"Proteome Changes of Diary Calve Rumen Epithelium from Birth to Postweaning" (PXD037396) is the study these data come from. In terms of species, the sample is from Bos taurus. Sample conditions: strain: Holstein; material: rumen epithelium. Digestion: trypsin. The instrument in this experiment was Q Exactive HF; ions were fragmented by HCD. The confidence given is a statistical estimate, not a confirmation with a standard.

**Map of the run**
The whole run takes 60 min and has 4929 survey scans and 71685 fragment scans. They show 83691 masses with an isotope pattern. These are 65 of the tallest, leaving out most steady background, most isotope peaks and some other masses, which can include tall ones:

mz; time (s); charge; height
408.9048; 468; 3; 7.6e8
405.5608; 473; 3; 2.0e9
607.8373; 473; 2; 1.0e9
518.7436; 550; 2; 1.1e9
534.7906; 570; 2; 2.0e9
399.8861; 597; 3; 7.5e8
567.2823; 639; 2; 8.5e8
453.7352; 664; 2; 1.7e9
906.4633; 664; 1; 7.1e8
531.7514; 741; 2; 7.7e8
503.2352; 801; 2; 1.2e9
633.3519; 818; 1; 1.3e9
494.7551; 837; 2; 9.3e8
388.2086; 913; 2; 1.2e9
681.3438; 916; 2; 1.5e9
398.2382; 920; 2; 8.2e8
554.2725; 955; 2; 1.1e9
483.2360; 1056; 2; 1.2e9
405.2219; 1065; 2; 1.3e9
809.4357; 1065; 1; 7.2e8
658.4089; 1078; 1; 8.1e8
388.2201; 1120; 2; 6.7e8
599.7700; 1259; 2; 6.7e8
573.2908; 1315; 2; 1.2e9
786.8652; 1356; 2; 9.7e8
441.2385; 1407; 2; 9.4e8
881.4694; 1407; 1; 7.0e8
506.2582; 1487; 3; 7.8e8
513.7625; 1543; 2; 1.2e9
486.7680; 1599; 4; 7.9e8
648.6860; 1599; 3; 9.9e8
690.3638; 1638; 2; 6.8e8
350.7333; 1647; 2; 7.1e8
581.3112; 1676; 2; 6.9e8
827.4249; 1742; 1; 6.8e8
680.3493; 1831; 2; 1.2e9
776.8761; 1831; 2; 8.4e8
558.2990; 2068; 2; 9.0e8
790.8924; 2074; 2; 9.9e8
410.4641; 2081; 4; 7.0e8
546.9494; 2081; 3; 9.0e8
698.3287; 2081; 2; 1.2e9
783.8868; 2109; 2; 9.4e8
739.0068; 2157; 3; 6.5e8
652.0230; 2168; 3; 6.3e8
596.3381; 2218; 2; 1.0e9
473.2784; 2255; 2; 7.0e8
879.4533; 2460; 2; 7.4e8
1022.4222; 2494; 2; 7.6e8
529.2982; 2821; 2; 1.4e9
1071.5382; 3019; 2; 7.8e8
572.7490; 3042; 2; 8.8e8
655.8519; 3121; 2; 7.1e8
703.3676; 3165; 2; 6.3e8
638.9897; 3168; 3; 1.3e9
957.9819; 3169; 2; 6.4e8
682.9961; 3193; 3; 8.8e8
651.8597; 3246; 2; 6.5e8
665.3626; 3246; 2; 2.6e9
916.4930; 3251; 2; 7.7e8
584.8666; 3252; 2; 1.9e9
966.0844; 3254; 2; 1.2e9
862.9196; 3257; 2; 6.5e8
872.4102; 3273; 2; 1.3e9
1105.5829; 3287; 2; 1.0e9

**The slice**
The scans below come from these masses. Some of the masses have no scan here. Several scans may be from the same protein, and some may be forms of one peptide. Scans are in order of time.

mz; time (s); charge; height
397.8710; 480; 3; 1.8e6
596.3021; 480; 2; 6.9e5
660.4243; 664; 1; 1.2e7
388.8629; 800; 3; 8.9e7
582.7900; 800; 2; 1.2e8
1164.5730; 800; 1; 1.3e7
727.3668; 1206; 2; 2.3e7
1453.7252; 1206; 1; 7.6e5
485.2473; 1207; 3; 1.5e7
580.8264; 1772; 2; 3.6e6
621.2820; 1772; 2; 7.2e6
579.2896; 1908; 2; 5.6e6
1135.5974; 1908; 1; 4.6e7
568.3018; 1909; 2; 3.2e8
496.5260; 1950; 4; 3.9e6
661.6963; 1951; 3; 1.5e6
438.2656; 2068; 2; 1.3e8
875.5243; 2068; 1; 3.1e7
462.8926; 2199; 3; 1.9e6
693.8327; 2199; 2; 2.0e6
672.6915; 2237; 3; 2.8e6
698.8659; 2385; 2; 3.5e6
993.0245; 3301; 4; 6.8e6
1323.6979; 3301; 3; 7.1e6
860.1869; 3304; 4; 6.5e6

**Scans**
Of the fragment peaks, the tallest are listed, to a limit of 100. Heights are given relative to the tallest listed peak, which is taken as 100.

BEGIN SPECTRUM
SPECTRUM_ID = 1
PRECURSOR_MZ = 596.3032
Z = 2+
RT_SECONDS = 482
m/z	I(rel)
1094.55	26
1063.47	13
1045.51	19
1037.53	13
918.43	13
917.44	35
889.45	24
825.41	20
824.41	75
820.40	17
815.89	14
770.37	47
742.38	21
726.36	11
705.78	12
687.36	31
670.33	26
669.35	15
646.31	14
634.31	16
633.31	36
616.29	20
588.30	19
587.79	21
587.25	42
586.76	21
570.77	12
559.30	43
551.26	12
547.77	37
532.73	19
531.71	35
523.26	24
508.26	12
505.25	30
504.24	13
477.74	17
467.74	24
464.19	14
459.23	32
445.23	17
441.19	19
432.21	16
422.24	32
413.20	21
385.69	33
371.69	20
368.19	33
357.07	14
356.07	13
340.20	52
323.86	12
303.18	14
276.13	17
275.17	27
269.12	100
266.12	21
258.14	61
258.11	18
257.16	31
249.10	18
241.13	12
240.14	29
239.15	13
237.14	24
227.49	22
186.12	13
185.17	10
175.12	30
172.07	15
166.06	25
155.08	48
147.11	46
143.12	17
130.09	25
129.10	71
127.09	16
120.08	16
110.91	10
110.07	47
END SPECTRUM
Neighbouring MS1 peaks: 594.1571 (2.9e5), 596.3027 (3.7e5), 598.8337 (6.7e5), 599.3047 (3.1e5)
Matched peaks: 147.11 [y1 +K] | 275.17 [y2 +Q] | 422.24 [y3 +F] | 559.30 [y4 +H] | 687.36 [y5 +Q] | 824.41 [y6 +H] | 1037.53 [y8 +NV] | 1094.55 [y9 +G] | 155.08 [b2 +PG] | 269.12 [b3 +N] | 368.19 [b4 +V] | 505.25 [b5 +H] | 633.31 [b6 +Q] | 770.37 [b7 +H] | 385.69 [b7++] | 917.44 [b8 +F] | 459.23 [b8++] | 1045.51 [b9 +Q] | 523.26 [b9++] | 129.10 [y1-H2O] | 130.09 [y1-NH3] | 257.16 [y2-H2O] | 258.14 [y2-NH3] | 670.33 [y5-NH3] | 616.29 [b6-NH3] | 127.09 [a2] | 241.13 [a3] | 340.20 [a4] | 742.38 [a7] | 889.45 [a8] | 587.79 [prec-NH3++] | 172.07 [int GN] | 237.14 [int VH] | 266.12 [int HQ] | 276.13 [int FQ] | 110.07 [immonium H] | 120.08 [immonium F]
Rank 1: PGNVHQHFQK (firm)
From: Serpin domain-containing protein (LOC786410, F1MMS7)

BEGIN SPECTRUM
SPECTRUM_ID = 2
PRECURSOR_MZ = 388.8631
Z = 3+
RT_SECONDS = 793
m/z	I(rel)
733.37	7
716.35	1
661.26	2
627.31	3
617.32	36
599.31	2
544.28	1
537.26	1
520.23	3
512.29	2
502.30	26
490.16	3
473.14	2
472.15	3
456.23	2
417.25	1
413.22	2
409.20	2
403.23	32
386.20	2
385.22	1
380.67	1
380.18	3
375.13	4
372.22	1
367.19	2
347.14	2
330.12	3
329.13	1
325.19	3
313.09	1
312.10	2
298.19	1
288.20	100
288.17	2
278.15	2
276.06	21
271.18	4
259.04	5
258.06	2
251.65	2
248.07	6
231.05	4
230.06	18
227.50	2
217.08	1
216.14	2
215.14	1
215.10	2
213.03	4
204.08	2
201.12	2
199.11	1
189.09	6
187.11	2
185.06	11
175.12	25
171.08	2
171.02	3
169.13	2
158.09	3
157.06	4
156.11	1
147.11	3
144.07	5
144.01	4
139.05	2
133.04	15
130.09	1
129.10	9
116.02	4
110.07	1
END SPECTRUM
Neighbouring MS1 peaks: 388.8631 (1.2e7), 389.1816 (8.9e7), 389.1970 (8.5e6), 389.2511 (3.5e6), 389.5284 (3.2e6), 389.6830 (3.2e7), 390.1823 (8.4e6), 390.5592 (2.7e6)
Matched peaks: 147.11 [y1 +K] | 278.15 [y2 +M] | 409.20 [y3 +M] | 537.26 [y4 +Q] | 733.37 [y6 +PV] | 367.19 [y6++] | 217.08 [b2 +DT] | 129.10 [y1-H2O] | 130.09 [y1-NH3] | 520.23 [y4-NH3] | 716.35 [y6-NH3] | 189.09 [a2]
Rank 1: DTSKPVQMMK (good)
From: Serpin domain-containing protein (LOC786410, F1MMS7)

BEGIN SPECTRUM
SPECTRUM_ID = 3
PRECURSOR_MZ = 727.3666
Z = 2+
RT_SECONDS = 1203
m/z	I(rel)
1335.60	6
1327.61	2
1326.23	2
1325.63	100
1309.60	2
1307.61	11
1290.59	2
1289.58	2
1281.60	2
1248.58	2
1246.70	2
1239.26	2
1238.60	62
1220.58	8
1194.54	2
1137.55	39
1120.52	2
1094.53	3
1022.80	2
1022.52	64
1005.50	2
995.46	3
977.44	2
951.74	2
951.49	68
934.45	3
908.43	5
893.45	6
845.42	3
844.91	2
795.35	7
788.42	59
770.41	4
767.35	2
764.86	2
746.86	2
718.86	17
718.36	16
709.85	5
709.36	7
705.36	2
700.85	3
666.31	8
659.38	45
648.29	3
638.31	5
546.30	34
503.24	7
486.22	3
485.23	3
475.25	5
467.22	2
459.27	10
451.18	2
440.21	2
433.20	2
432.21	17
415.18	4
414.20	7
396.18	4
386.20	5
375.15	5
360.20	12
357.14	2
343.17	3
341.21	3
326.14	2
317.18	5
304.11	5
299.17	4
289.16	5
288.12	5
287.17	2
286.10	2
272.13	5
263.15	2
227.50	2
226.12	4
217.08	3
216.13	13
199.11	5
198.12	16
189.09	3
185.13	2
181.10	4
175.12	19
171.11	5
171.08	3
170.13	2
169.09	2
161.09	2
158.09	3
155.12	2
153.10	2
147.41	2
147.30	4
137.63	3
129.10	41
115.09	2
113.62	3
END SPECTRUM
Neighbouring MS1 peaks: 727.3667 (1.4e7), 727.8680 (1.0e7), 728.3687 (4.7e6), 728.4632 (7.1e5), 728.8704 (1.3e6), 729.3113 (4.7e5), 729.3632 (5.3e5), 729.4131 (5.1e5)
Matched peaks: 175.12 [y1 +R] | 289.16 [y2 +N] | 360.20 [y3 +A] | 459.27 [y4 +V] | 546.30 [y5 +S] | 659.38 [y6 +L] | 788.42 [y7 +E] | 951.49 [y8 +Y] | 1022.52 [y9 +A] | 1137.55 [y10 +D] | 1238.60 [y11 +T] | 1325.63 [y12 +S] | 216.13 [b2 +KS] | 317.18 [b3 +T] | 432.21 [b4 +D] | 503.24 [b5 +A] | 666.31 [b6 +Y] | 795.35 [b7 +E] | 908.43 [b8 +L] | 995.46 [b9 +S] | 1094.53 [b10 +V] | 158.09 [y1-NH3] | 272.13 [y2-NH3] | 343.17 [y3-NH3] | 770.41 [y7-H2O] | 386.20 [y7-NH3++] | 934.45 [y8-NH3] | 1005.50 [y9-NH3] | 1120.52 [y10-NH3] | 1220.58 [y11-H2O] | 1307.61 [y12-H2O] | 198.12 [b2-H2O] | 199.11 [b2-NH3] | 299.17 [b3-H2O] | 414.20 [b4-H2O] | 415.18 [b4-NH3] | 485.23 [b5-H2O] | 486.22 [b5-NH3] | 648.29 [b6-H2O] | 977.44 [b9-H2O] | 475.25 [a5] | 638.31 [a6] | 767.35 [a7] | 718.36 [prec-H2O++] | 718.86 [prec-NH3++] | 161.09 [int ST-CO] | 171.08 [int ST-H2O] | 171.11 [int VA] | 189.09 [int ST] | 217.08 [int TD] | 286.10 [int STD-H2O] | 288.12 [int TDA] | 304.11 [int STD] | 375.15 [int STDA] | 451.18 [int TDAY]
Rank 1: KSTDAYELSVANR (firm)
From: Serpin domain-containing protein (LOC786410, F1MMS7)

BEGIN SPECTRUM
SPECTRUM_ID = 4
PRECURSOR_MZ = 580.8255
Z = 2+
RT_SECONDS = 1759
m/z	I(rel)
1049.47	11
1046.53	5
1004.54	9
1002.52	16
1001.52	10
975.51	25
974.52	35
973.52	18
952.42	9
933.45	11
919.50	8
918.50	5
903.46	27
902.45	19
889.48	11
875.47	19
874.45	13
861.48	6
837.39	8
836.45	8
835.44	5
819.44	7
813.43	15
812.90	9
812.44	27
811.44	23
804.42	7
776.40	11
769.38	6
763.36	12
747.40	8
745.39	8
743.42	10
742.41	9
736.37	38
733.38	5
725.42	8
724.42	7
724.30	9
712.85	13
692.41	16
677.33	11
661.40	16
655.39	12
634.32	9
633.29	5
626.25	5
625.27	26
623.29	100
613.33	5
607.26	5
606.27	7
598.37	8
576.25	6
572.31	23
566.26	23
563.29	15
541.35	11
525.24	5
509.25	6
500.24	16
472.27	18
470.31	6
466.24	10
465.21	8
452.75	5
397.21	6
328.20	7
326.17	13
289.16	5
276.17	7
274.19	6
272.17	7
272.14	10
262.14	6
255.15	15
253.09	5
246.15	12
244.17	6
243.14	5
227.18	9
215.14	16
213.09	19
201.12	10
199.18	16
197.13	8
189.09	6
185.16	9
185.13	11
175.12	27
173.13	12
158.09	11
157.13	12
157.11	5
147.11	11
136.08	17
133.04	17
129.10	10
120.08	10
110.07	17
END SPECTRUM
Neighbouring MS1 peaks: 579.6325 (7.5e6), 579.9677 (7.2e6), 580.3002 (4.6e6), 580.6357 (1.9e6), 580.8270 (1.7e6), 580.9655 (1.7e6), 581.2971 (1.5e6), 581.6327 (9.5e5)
Matched peaks: 175.12 [y1 +R] | 272.17 [y2 +P] | 661.40 [y5 +LYL] | 1004.54 [y8 +EVD] | 500.24 [b4] | 613.33 [b5 +L] | 776.40 [b6 +Y] | 889.48 [b7 +L] | 157.11 [y1-H2O] | 158.09 [y1-NH3] | 255.15 [y2-NH3] | 861.48 [a7] | 572.31 [prec-NH3++] | 136.08 [immonium Y]
Rank 1: REVDLYLPR (good)
From: Serpin domain-containing protein (LOC786410, F1MMS7)
Further peaks fit a co-eluting peptide: RISIAGGSC[Carbamidomethyl]VIGGGYGGR, 3+, precursor 579.63. Ions: 289.16 [y3] | 470.31 [b4] | 509.25 [y5] | 541.35 [b5] | 566.26 [y6] | 598.37 [b6] | 623.29 [y7] | 655.39 [b7] | 736.37 [y8] | 742.41 [b8] | 835.44 [y9] | 902.45 [b9] | 1001.52 [b10]

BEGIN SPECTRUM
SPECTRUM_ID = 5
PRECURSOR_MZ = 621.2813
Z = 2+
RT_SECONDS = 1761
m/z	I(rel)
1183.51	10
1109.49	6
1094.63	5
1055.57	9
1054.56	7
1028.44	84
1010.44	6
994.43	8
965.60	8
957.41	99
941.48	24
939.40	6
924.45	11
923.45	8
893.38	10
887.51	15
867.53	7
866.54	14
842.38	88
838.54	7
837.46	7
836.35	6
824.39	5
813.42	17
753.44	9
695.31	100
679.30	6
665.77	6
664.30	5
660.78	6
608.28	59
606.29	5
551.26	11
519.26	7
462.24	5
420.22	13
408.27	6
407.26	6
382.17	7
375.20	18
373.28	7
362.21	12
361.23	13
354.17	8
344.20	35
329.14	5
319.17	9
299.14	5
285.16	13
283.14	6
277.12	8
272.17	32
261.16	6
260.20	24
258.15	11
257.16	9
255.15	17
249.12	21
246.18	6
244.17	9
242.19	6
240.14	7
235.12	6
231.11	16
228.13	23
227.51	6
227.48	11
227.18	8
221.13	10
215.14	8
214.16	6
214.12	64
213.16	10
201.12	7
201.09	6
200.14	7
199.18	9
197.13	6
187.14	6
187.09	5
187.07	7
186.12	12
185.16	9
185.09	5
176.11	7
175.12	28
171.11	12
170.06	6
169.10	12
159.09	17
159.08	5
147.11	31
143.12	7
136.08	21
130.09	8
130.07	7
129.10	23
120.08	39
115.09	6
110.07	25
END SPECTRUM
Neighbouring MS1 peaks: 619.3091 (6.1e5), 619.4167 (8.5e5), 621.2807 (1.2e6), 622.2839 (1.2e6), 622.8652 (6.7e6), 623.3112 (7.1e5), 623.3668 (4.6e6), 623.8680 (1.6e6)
Matched peaks: 175.12 [y1 +R] | 319.17 [y3 +GS] | 420.22 [y4 +T] | 551.26 [y5 +M] | 608.28 [y6 +G] | 695.31 [y7 +S] | 842.38 [y8 +F] | 957.41 [y9 +N[Deamidated]] | 1028.44 [y10 +A] | 214.12 [b3 +GGV] | 285.16 [b4 +A] | 939.40 [y9-H2O] | 1010.44 [y10-H2O] | 382.17 [b5-H2O] | 186.12 [a3] | 257.16 [a4] | 143.12 [int VA-CO] | 159.08 [int TG] | 171.11 [int VA] | 187.07 [int AN[Deamidated]] | 228.13 [int GVA] | 120.08 [immonium F]
Rank 1: GGVAN[Deamidated]FSGMTGSR (firm)
From: Serpin domain-containing protein (LOC786410, F1MMS7)

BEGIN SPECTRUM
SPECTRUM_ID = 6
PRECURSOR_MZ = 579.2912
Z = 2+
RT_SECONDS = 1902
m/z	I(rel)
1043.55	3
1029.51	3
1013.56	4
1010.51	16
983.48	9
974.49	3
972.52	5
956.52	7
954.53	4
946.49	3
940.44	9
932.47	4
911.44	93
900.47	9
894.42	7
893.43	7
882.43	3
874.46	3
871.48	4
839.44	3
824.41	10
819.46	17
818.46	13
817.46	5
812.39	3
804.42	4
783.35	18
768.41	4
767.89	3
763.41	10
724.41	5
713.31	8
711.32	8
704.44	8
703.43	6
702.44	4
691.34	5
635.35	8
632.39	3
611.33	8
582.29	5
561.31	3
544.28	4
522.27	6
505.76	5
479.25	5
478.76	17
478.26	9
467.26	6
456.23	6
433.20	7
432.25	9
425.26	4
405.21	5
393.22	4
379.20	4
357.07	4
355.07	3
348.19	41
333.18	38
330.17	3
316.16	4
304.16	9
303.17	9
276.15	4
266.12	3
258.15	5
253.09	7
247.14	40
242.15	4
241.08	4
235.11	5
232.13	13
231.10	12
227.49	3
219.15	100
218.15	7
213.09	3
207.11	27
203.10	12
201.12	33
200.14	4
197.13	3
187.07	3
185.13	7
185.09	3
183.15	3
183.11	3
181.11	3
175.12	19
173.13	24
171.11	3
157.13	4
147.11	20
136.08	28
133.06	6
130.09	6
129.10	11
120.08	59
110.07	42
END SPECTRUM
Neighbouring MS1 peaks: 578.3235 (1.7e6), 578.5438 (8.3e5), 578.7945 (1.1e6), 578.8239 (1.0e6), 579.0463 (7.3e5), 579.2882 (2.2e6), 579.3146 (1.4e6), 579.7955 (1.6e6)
Matched peaks: 147.11 [y1 +K] | 218.15 [y2 +A] | 582.29 [y5 +D[Cation:Na]VQ] | 711.32 [y6 +E] | 824.41 [y7 +L] | 911.44 [y8 +S] | 456.23 [y8++] | 1010.51 [y9 +V] | 505.76 [y9++] | 247.14 [b2 +FV] | 713.31 [b6] | 812.39 [b7 +V] | 940.44 [b8 +Q] | 129.10 [y1-H2O] | 130.09 [y1-NH3] | 200.14 [y2-H2O] | 201.12 [y2-NH3] | 893.43 [y8-H2O] | 894.42 [y8-NH3] | 316.16 [b3-H2O] | 219.15 [a2] | 330.17 [int SLE] | 120.08 [immonium F]
Rank 1: FVSLEDVQAK and a sodium ion in place of a proton (+21.982 Da), position not fixed by the fragments (good)
From: Serpin domain-containing protein (LOC786410, F1MMS7)

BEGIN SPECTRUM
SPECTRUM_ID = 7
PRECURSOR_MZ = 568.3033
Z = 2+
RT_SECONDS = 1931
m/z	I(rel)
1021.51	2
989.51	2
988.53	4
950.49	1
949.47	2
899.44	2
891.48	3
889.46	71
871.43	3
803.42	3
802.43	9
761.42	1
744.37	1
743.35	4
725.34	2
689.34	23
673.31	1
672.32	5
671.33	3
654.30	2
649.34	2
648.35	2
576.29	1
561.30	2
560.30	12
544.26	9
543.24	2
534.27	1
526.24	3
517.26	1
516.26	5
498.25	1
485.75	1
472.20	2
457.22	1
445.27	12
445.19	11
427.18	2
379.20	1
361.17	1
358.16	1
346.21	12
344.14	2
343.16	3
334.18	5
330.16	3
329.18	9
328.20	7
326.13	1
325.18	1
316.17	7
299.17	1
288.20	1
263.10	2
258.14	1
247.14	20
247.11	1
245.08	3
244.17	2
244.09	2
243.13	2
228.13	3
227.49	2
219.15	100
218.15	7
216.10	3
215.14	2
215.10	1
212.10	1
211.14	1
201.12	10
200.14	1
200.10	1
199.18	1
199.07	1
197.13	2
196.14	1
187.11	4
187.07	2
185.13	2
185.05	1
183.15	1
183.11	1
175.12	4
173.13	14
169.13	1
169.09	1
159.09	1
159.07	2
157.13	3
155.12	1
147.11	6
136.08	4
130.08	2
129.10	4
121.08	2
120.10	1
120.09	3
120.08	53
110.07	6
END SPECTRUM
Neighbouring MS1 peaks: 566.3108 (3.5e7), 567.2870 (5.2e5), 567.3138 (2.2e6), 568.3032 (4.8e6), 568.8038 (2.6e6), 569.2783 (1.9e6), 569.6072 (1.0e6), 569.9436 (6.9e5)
Relative to scan 6, the neutral mass is about 21.98 Da lighter. Shared peaks include that scan's b2, y1 and y2. Shifted by that mass: scan 6's y5 to 560.30, y6 to 689.34, y7 to 802.43, y8 to 889.46, y9 to 988.53.
Matched peaks: 147.11 [y1 +K] | 218.15 [y2 +A] | 346.21 [y3 +Q] | 445.27 [y4 +V] | 560.30 [y5 +D] | 689.34 [y6 +E] | 802.43 [y7 +L] | 889.46 [y8 +S] | 988.53 [y9 +V] | 247.14 [b2 +FV] | 334.18 [b3 +S] | 129.10 [y1-H2O] | 130.08 [y1-NH3] | 200.14 [y2-H2O] | 201.12 [y2-NH3] | 328.20 [y3-H2O] | 329.18 [y3-NH3] | 671.33 [y6-H2O] | 672.32 [y6-NH3] | 316.17 [b3-H2O] | 673.31 [b6-H2O] | 219.15 [a2] | 187.11 [int VS] | 200.10 [int QA] | 215.10 [int DV] | 215.14 [int LE-CO] | 228.13 [int VQ] | 243.13 [int LE] | 245.08 [int ED] | 299.17 [int VQA] | 120.08 [immonium F] | 121.08 [immonium F isotope]
Rank 1: FVSLEDVQAK (firm)
From: Serpin domain-containing protein (LOC786410, F1MMS7)

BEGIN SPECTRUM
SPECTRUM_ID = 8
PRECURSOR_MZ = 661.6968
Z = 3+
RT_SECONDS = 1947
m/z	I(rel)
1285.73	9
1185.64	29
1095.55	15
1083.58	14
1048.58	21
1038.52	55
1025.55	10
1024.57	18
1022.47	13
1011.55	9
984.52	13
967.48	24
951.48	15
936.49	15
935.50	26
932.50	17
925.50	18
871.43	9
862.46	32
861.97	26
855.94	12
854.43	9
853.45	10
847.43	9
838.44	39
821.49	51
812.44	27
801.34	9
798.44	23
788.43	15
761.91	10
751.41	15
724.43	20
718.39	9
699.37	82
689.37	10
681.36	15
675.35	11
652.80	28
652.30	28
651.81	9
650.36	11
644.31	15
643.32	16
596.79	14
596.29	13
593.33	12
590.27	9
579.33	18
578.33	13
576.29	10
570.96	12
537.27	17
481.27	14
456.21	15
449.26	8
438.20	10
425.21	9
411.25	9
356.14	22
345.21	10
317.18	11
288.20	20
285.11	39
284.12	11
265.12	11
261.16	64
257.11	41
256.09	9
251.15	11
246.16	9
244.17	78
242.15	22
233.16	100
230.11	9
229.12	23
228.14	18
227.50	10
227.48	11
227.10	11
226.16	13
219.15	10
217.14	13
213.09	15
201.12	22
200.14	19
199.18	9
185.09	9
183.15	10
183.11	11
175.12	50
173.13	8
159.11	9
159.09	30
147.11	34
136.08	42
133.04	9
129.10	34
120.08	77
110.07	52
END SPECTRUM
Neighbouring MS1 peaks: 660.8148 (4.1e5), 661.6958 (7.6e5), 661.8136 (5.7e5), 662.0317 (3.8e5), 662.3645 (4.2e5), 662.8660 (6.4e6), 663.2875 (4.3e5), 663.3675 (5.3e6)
Matched peaks: 147.11 [y1 +K] | 244.17 [y2 +P] | 345.21 [y3 +T] | 699.37 [y7] | 718.39 [y13++] | 761.91 [y14++ +S] | 812.44 [y15++ +T] | 861.97 [y16++ +V] | 261.16 [b2 +FL] | 798.44 [b7] | 935.50 [b8 +H] | 1048.58 [b9 +L] | 1185.64 [b10 +H] | 593.33 [b10++] | 129.10 [y1-H2O] | 226.16 [y2-H2O] | 228.14 [y5-H2O++] | 681.36 [y7-H2O] | 853.45 [y16-NH3++] | 233.16 [a2] | 230.11 [int GAT] | 284.12 [int PEG] | 425.21 [int VTSH] | 110.07 [immonium H] | 120.08 [immonium F] | 862.46 [y16++ isotope]
Rank 1: FLVTSHIHLHVPEGATPK (firm)
From: Lon protease homolog, mitochondrial (LONP1, Q59HJ6)

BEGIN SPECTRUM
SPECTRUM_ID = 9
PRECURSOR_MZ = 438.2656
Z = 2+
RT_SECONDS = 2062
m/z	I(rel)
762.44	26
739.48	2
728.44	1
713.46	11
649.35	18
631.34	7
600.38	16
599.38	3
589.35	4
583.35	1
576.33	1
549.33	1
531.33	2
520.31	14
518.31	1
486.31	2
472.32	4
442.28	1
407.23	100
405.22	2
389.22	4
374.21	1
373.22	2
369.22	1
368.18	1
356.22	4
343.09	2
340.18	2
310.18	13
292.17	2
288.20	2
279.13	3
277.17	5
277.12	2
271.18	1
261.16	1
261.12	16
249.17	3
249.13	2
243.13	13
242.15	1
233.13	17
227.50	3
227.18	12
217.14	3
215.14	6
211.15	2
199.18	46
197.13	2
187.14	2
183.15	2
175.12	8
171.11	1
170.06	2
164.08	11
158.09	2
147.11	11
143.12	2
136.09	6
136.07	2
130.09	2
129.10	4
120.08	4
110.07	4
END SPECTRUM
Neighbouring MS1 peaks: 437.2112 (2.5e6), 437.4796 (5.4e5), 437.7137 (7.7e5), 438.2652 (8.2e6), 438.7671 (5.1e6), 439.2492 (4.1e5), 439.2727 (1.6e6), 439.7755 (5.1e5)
Matched peaks: 147.11 [y1 +K] | 310.18 [y2 +Y] | 407.23 [y3 +P] | 520.31 [y4 +I] | 649.35 [y5 +E] | 762.44 [y6 +L] | 227.18 [b2 +IL] | 356.22 [b3 +E] | 129.10 [y1-H2O] | 130.09 [y1-NH3] | 292.17 [y2-H2O] | 389.22 [y3-H2O] | 631.34 [y5-H2O] | 199.18 [a2] | 215.14 [int LE-CO] | 233.13 [int PY-CO] | 243.13 [int LE] | 261.12 [int PY] | 340.18 [int EIP] | 136.07 [immonium Y]
Rank 1: ILEIPYK (firm)
From: Serpin domain-containing protein (LOC786410, F1MMS7)

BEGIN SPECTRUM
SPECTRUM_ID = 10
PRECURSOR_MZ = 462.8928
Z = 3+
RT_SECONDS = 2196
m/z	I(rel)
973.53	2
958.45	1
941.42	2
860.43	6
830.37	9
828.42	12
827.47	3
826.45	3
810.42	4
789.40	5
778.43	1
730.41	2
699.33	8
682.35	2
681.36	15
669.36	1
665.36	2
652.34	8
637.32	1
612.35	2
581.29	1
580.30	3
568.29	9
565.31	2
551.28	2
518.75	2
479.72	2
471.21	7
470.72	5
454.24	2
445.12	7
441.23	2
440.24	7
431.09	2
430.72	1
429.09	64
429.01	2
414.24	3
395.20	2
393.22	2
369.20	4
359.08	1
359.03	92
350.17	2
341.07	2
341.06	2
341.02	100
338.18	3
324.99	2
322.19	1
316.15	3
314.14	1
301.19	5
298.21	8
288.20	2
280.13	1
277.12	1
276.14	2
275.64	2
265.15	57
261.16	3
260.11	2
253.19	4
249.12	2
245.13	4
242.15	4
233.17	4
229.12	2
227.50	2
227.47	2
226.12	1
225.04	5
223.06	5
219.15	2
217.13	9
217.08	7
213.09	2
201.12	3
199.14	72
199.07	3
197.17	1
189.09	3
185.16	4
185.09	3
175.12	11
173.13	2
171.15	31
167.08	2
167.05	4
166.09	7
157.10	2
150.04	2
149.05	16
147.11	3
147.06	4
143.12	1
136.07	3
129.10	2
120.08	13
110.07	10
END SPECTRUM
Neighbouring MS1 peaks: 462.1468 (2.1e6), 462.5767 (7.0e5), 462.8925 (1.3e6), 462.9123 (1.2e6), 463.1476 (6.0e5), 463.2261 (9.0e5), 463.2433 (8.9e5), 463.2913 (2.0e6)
Matched peaks: 175.12 [y1 +R] | 369.20 [y3 +GH] | 440.24 [y4 +A] | 568.29 [y5 +Q] | 699.33 [y6 +M] | 350.17 [y6++] | 830.37 [y7 +M] | 958.45 [y8 +Q] | 479.72 [y8++] | 217.08 [b2 +ES] | 316.15 [b3 +V] | 551.28 [y5-NH3] | 276.14 [y5-NH3++] | 941.42 [y8-NH3] | 471.21 [y8-NH3++] | 199.07 [b2-H2O] | 189.09 [a2] | 110.07 [immonium H]
Rank 1: ESVLQMMQAGHR (good)
From: Lon protease homolog, mitochondrial (LONP1, Q59HJ6)

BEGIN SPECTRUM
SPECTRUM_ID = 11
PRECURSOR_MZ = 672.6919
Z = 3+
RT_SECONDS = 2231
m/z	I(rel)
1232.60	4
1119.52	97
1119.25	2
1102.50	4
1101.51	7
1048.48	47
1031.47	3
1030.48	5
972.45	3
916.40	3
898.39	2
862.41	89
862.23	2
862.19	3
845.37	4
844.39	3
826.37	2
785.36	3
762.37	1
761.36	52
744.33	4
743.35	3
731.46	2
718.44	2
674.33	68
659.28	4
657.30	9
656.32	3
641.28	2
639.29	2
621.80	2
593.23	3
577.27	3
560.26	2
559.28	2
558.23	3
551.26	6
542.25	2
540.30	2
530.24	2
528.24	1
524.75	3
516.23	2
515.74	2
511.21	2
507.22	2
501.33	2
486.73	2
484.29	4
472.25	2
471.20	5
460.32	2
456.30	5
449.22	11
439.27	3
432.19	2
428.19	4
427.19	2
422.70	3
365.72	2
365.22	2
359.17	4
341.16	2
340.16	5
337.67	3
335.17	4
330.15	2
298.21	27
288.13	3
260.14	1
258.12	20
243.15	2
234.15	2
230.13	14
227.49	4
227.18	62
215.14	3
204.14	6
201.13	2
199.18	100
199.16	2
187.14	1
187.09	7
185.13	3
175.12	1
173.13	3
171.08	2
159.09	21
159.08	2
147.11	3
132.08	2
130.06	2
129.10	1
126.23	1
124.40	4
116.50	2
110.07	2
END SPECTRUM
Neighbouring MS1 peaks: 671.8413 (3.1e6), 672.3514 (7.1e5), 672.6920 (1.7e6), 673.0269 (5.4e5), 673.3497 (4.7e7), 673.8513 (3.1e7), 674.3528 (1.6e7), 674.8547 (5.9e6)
Matched peaks: 147.11 [y1 +K] | 204.14 [y2 +G] | 335.17 [y3 +M] | 449.22 [y4 +N] | 577.27 [y5 +Q] | 674.33 [y6 +P] | 337.67 [y6++] | 761.36 [y7 +S] | 862.41 [y8 +T] | 1048.48 [y9 +W] | 524.75 [y9++] | 1119.52 [y10 +A] | 560.26 [y10++] | 1232.60 [y11 +I] | 129.10 [y1-H2O] | 432.19 [y4-NH3] | 657.30 [y6-NH3] | 743.35 [y7-H2O] | 744.33 [y7-NH3] | 844.39 [y8-H2O] | 845.37 [y8-NH3] | 422.70 [y8-H2O++] | 1030.48 [y9-H2O] | 1031.47 [y9-NH3] | 515.74 [y9-H2O++] | 516.23 [y9-NH3++] | 1101.51 [y10-H2O] | 1102.50 [y10-NH3] | 551.26 [y10-H2O++] | 185.13 [int IA] | 187.14 [int LT-CO] | 199.18 [int LI-CO] | 215.14 [int LT] | 227.18 [int LI] | 230.13 [int AW-CO] | 258.12 [int AW] | 260.14 [int WT-CO] | 288.13 [int WT] | 298.21 [int LIA] | 340.16 [int PQN] | 341.16 [int AWT-H2O] | 359.17 [int AWT] | 427.19 [int SPQN] | 471.20 [int PQNM] | 484.29 [int LIAW] | 159.09 [immonium W]
Rank 1: QLTAEKLIAWTSPQNMGK (firm)
From: Serpin domain-containing protein (LOC786410, F1MMS7)

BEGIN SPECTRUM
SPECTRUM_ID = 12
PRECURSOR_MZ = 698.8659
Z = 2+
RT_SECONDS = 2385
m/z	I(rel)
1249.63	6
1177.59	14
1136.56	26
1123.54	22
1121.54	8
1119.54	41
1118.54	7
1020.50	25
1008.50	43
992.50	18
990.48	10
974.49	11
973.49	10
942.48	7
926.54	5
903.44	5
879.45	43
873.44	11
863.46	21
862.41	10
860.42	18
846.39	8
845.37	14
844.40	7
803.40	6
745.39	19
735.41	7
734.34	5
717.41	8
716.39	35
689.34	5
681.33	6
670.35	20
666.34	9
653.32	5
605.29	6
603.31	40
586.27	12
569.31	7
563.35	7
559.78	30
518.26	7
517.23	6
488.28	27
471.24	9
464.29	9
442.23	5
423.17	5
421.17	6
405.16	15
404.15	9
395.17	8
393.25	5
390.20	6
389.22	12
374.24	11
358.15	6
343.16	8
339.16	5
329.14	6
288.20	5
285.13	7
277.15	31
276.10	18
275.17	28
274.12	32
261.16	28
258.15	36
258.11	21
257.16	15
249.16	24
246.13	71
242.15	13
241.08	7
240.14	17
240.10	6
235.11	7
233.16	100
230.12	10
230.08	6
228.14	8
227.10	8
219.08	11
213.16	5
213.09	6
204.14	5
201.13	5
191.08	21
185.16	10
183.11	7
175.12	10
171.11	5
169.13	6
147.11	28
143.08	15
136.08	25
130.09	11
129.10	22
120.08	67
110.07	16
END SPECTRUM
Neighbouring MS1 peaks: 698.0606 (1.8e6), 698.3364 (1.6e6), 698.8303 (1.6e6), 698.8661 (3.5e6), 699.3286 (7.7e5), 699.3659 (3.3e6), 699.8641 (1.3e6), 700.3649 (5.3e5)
Matched peaks: 147.11 [y1 +K] | 275.17 [y2 +Q] | 374.24 [y3 +V] | 488.28 [y4 +N] | 603.31 [y5 +D] | 716.39 [y6 +L] | 879.45 [y7 +Y] | 1008.50 [y8 +E] | 1136.56 [y9 +Q] | 1249.63 [y10 +L] | 261.16 [b2 +FL] | 389.22 [b3 +Q] | 518.26 [b4 +E] | 681.33 [b5 +Y] | 129.10 [y1-H2O] | 130.09 [y1-NH3] | 258.15 [y2-NH3] | 1118.54 [y9-H2O] | 1119.54 [y9-NH3] | 559.78 [y9-H2O++] | 233.16 [a2] | 228.14 [int VQ] | 230.08 [int DN] | 230.12 [int QE-CO] | 242.15 [int LQ] | 249.16 [int YL-CO] | 258.11 [int QE] | 277.15 [int YL] | 329.14 [int DNV] | 343.16 [int LDN] | 421.17 [int QEY] | 120.08 [immonium F] | 136.08 [immonium Y]
Rank 1: FLQEYLDNVQK (good)
From: Serpin domain-containing protein (LOC786410, F1MMS7)
Further peaks fit a co-eluting peptide: C[Carbamidomethyl]LMEGAGDVAFVK, 2+, precursor 698.83. Ions: 274.12 [b2] | 393.25 [y3] | 405.16 [b3] | 464.29 [y4] | 563.35 [y5] | 863.46 [y9] | 992.50 [y10] | 1123.54 [y11]

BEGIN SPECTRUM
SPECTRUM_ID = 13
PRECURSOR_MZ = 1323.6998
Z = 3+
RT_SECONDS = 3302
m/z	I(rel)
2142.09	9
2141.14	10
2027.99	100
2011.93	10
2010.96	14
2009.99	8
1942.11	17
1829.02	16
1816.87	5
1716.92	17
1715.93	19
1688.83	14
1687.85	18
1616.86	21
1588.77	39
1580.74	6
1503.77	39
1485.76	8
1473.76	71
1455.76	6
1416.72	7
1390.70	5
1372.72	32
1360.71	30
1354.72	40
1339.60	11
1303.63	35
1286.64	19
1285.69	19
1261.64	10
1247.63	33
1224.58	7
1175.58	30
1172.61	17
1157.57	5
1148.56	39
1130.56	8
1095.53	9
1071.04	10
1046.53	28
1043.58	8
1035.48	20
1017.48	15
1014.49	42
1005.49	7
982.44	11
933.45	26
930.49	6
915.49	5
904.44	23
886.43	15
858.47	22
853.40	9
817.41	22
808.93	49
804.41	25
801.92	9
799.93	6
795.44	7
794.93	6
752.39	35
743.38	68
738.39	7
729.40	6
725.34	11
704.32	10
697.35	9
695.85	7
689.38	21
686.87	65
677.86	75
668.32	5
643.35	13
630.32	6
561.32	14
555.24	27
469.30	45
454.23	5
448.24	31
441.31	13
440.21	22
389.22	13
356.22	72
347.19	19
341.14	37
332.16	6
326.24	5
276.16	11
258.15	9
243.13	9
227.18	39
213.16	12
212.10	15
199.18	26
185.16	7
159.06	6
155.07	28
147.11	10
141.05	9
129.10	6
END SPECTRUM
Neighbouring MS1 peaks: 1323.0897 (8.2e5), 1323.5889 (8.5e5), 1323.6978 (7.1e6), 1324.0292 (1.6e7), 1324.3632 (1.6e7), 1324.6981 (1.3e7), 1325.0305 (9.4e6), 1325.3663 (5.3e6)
Relative to scan 9, this peptide measures about 3093.56 Da heavier. Shared peaks include that scan's b2, b3 and y1.
Matched peaks: 147.11 [y1 +K] | 276.16 [y2 +E] | 347.19 [y3 +A] | 448.24 [y4 +T] | 561.32 [y5 +L] | 689.38 [y6 +Q] | 804.41 [y7 +D] | 933.45 [y8 +E] | 1046.53 [y9 +L] | 1175.58 [y10 +E] | 1303.63 [y11 +Q] | 1416.72 [y12 +L] | 1588.77 [y14 +DG] | 1687.85 [y15 +V] | 1816.87 [y16 +E] | 1014.49 [y18++ +PN] | 1071.04 [y19++ +L] | 227.18 [b2 +IL] | 356.22 [b3 +E] | 469.30 [b4 +I] | 1043.58 [b9] | 1172.61 [b10 +E] | 1285.69 [b11 +L] | 643.35 [b11++] | 1372.72 [b12 +S] | 686.87 [b12++] | 1503.77 [b13 +M] | 752.39 [b13++] | 1616.86 [b14 +L] | 808.93 [b14++] | 1715.93 [b15 +V] | 858.47 [b15++] | 1829.02 [b16 +L] | 1942.11 [b17 +L] | 129.10 [y1-H2O] | 258.15 [y2-H2O] | 1157.57 [y10-H2O] | 2010.96 [y18-NH3] | 1005.49 [y18-H2O++] | 1390.70 [y25-NH3++] | 1354.72 [b12-H2O] | 677.86 [b12-H2O++] | 1485.76 [b13-H2O] | 743.38 [b13-H2O++] | 799.93 [b14-H2O++] | 199.18 [a2] | 441.31 [a4] | 185.16 [int LV-CO] | 212.10 [int PN] | 213.16 [int LV] | 243.13 [int LE] | 326.24 [int LVL] | 332.16 [int LSM] | 341.14 [int PNE] | 389.22 [int PYK] | 440.21 [int PNEV] | 454.23 [int LPNE] | 555.24 [int PNEVD] | 704.32 [int PYKGEE]
Rank 1: ILEIPYKGEELSMLVLLPNEVDGLQELEDQLTAEK (firm)
From: Serpin domain-containing protein (LOC786410, F1MMS7)

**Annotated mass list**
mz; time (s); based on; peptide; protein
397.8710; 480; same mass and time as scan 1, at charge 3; PGNVHQHFQK; Serpin domain-containing protein (F1MMS7)
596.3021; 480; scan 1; PGNVHQHFQK; Serpin domain-containing protein (F1MMS7)
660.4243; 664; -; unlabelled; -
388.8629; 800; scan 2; DTSKPVQMMK; Serpin domain-containing protein (F1MMS7)
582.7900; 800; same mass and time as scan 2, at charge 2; DTSKPVQMMK; Serpin domain-containing protein (F1MMS7)
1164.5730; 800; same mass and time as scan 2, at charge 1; DTSKPVQMMK; Serpin domain-containing protein (F1MMS7)
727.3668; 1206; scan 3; KSTDAYELSVANR; Serpin domain-containing protein (F1MMS7)
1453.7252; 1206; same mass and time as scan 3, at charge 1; KSTDAYELSVANR; Serpin domain-containing protein (F1MMS7)
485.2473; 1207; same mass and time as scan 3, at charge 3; KSTDAYELSVANR; Serpin domain-containing protein (F1MMS7)
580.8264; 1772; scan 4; REVDLYLPR; Serpin domain-containing protein (F1MMS7)
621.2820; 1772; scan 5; GGVAN[Deamidated]FSGMTGSR; Serpin domain-containing protein (F1MMS7)
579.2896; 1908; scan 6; FVSLEDVQAK with a sodium ion in place of a proton (+21.982 Da); the site is not settled; Serpin domain-containing protein (F1MMS7)
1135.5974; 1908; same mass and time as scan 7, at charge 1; FVSLEDVQAK; Serpin domain-containing protein (F1MMS7)
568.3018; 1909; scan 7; FVSLEDVQAK; Serpin domain-containing protein (F1MMS7)
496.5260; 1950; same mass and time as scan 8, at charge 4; FLVTSHIHLHVPEGATPK; LONP1
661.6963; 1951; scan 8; FLVTSHIHLHVPEGATPK; LONP1
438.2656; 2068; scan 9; ILEIPYK; Serpin domain-containing protein (F1MMS7)
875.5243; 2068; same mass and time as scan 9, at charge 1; ILEIPYK; Serpin domain-containing protein (F1MMS7)
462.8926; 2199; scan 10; ESVLQMMQAGHR; LONP1
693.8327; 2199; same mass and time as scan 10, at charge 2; ESVLQMMQAGHR; LONP1
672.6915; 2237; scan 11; QLTAEKLIAWTSPQNMGK; Serpin domain-containing protein (F1MMS7)
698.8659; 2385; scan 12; FLQEYLDNVQK; Serpin domain-containing protein (F1MMS7)
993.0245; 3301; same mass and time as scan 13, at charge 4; ILEIPYKGEELSMLVLLPNEVDGLQELEDQLTAEK; Serpin domain-containing protein (F1MMS7)
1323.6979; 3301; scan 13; ILEIPYKGEELSMLVLLPNEVDGLQELEDQLTAEK; Serpin domain-containing protein (F1MMS7)
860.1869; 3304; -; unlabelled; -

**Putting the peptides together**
- Scans 1, 2, 3, 4, 5, 6, 7, 9, 11, 12 and 13: 10 peptides of Serpin domain-containing protein (LOC786410, F1MMS7). These scans cover residues 111-120, 127-139, 148-158, 238-247, 254-319 and 343-355 of its 423 residues.
- Scans 8 and 10: 2 peptides of Lon protease homolog, mitochondrial (LONP1, Q59HJ6). These scans cover residues 313-324 and 836-853 of its 961 residues.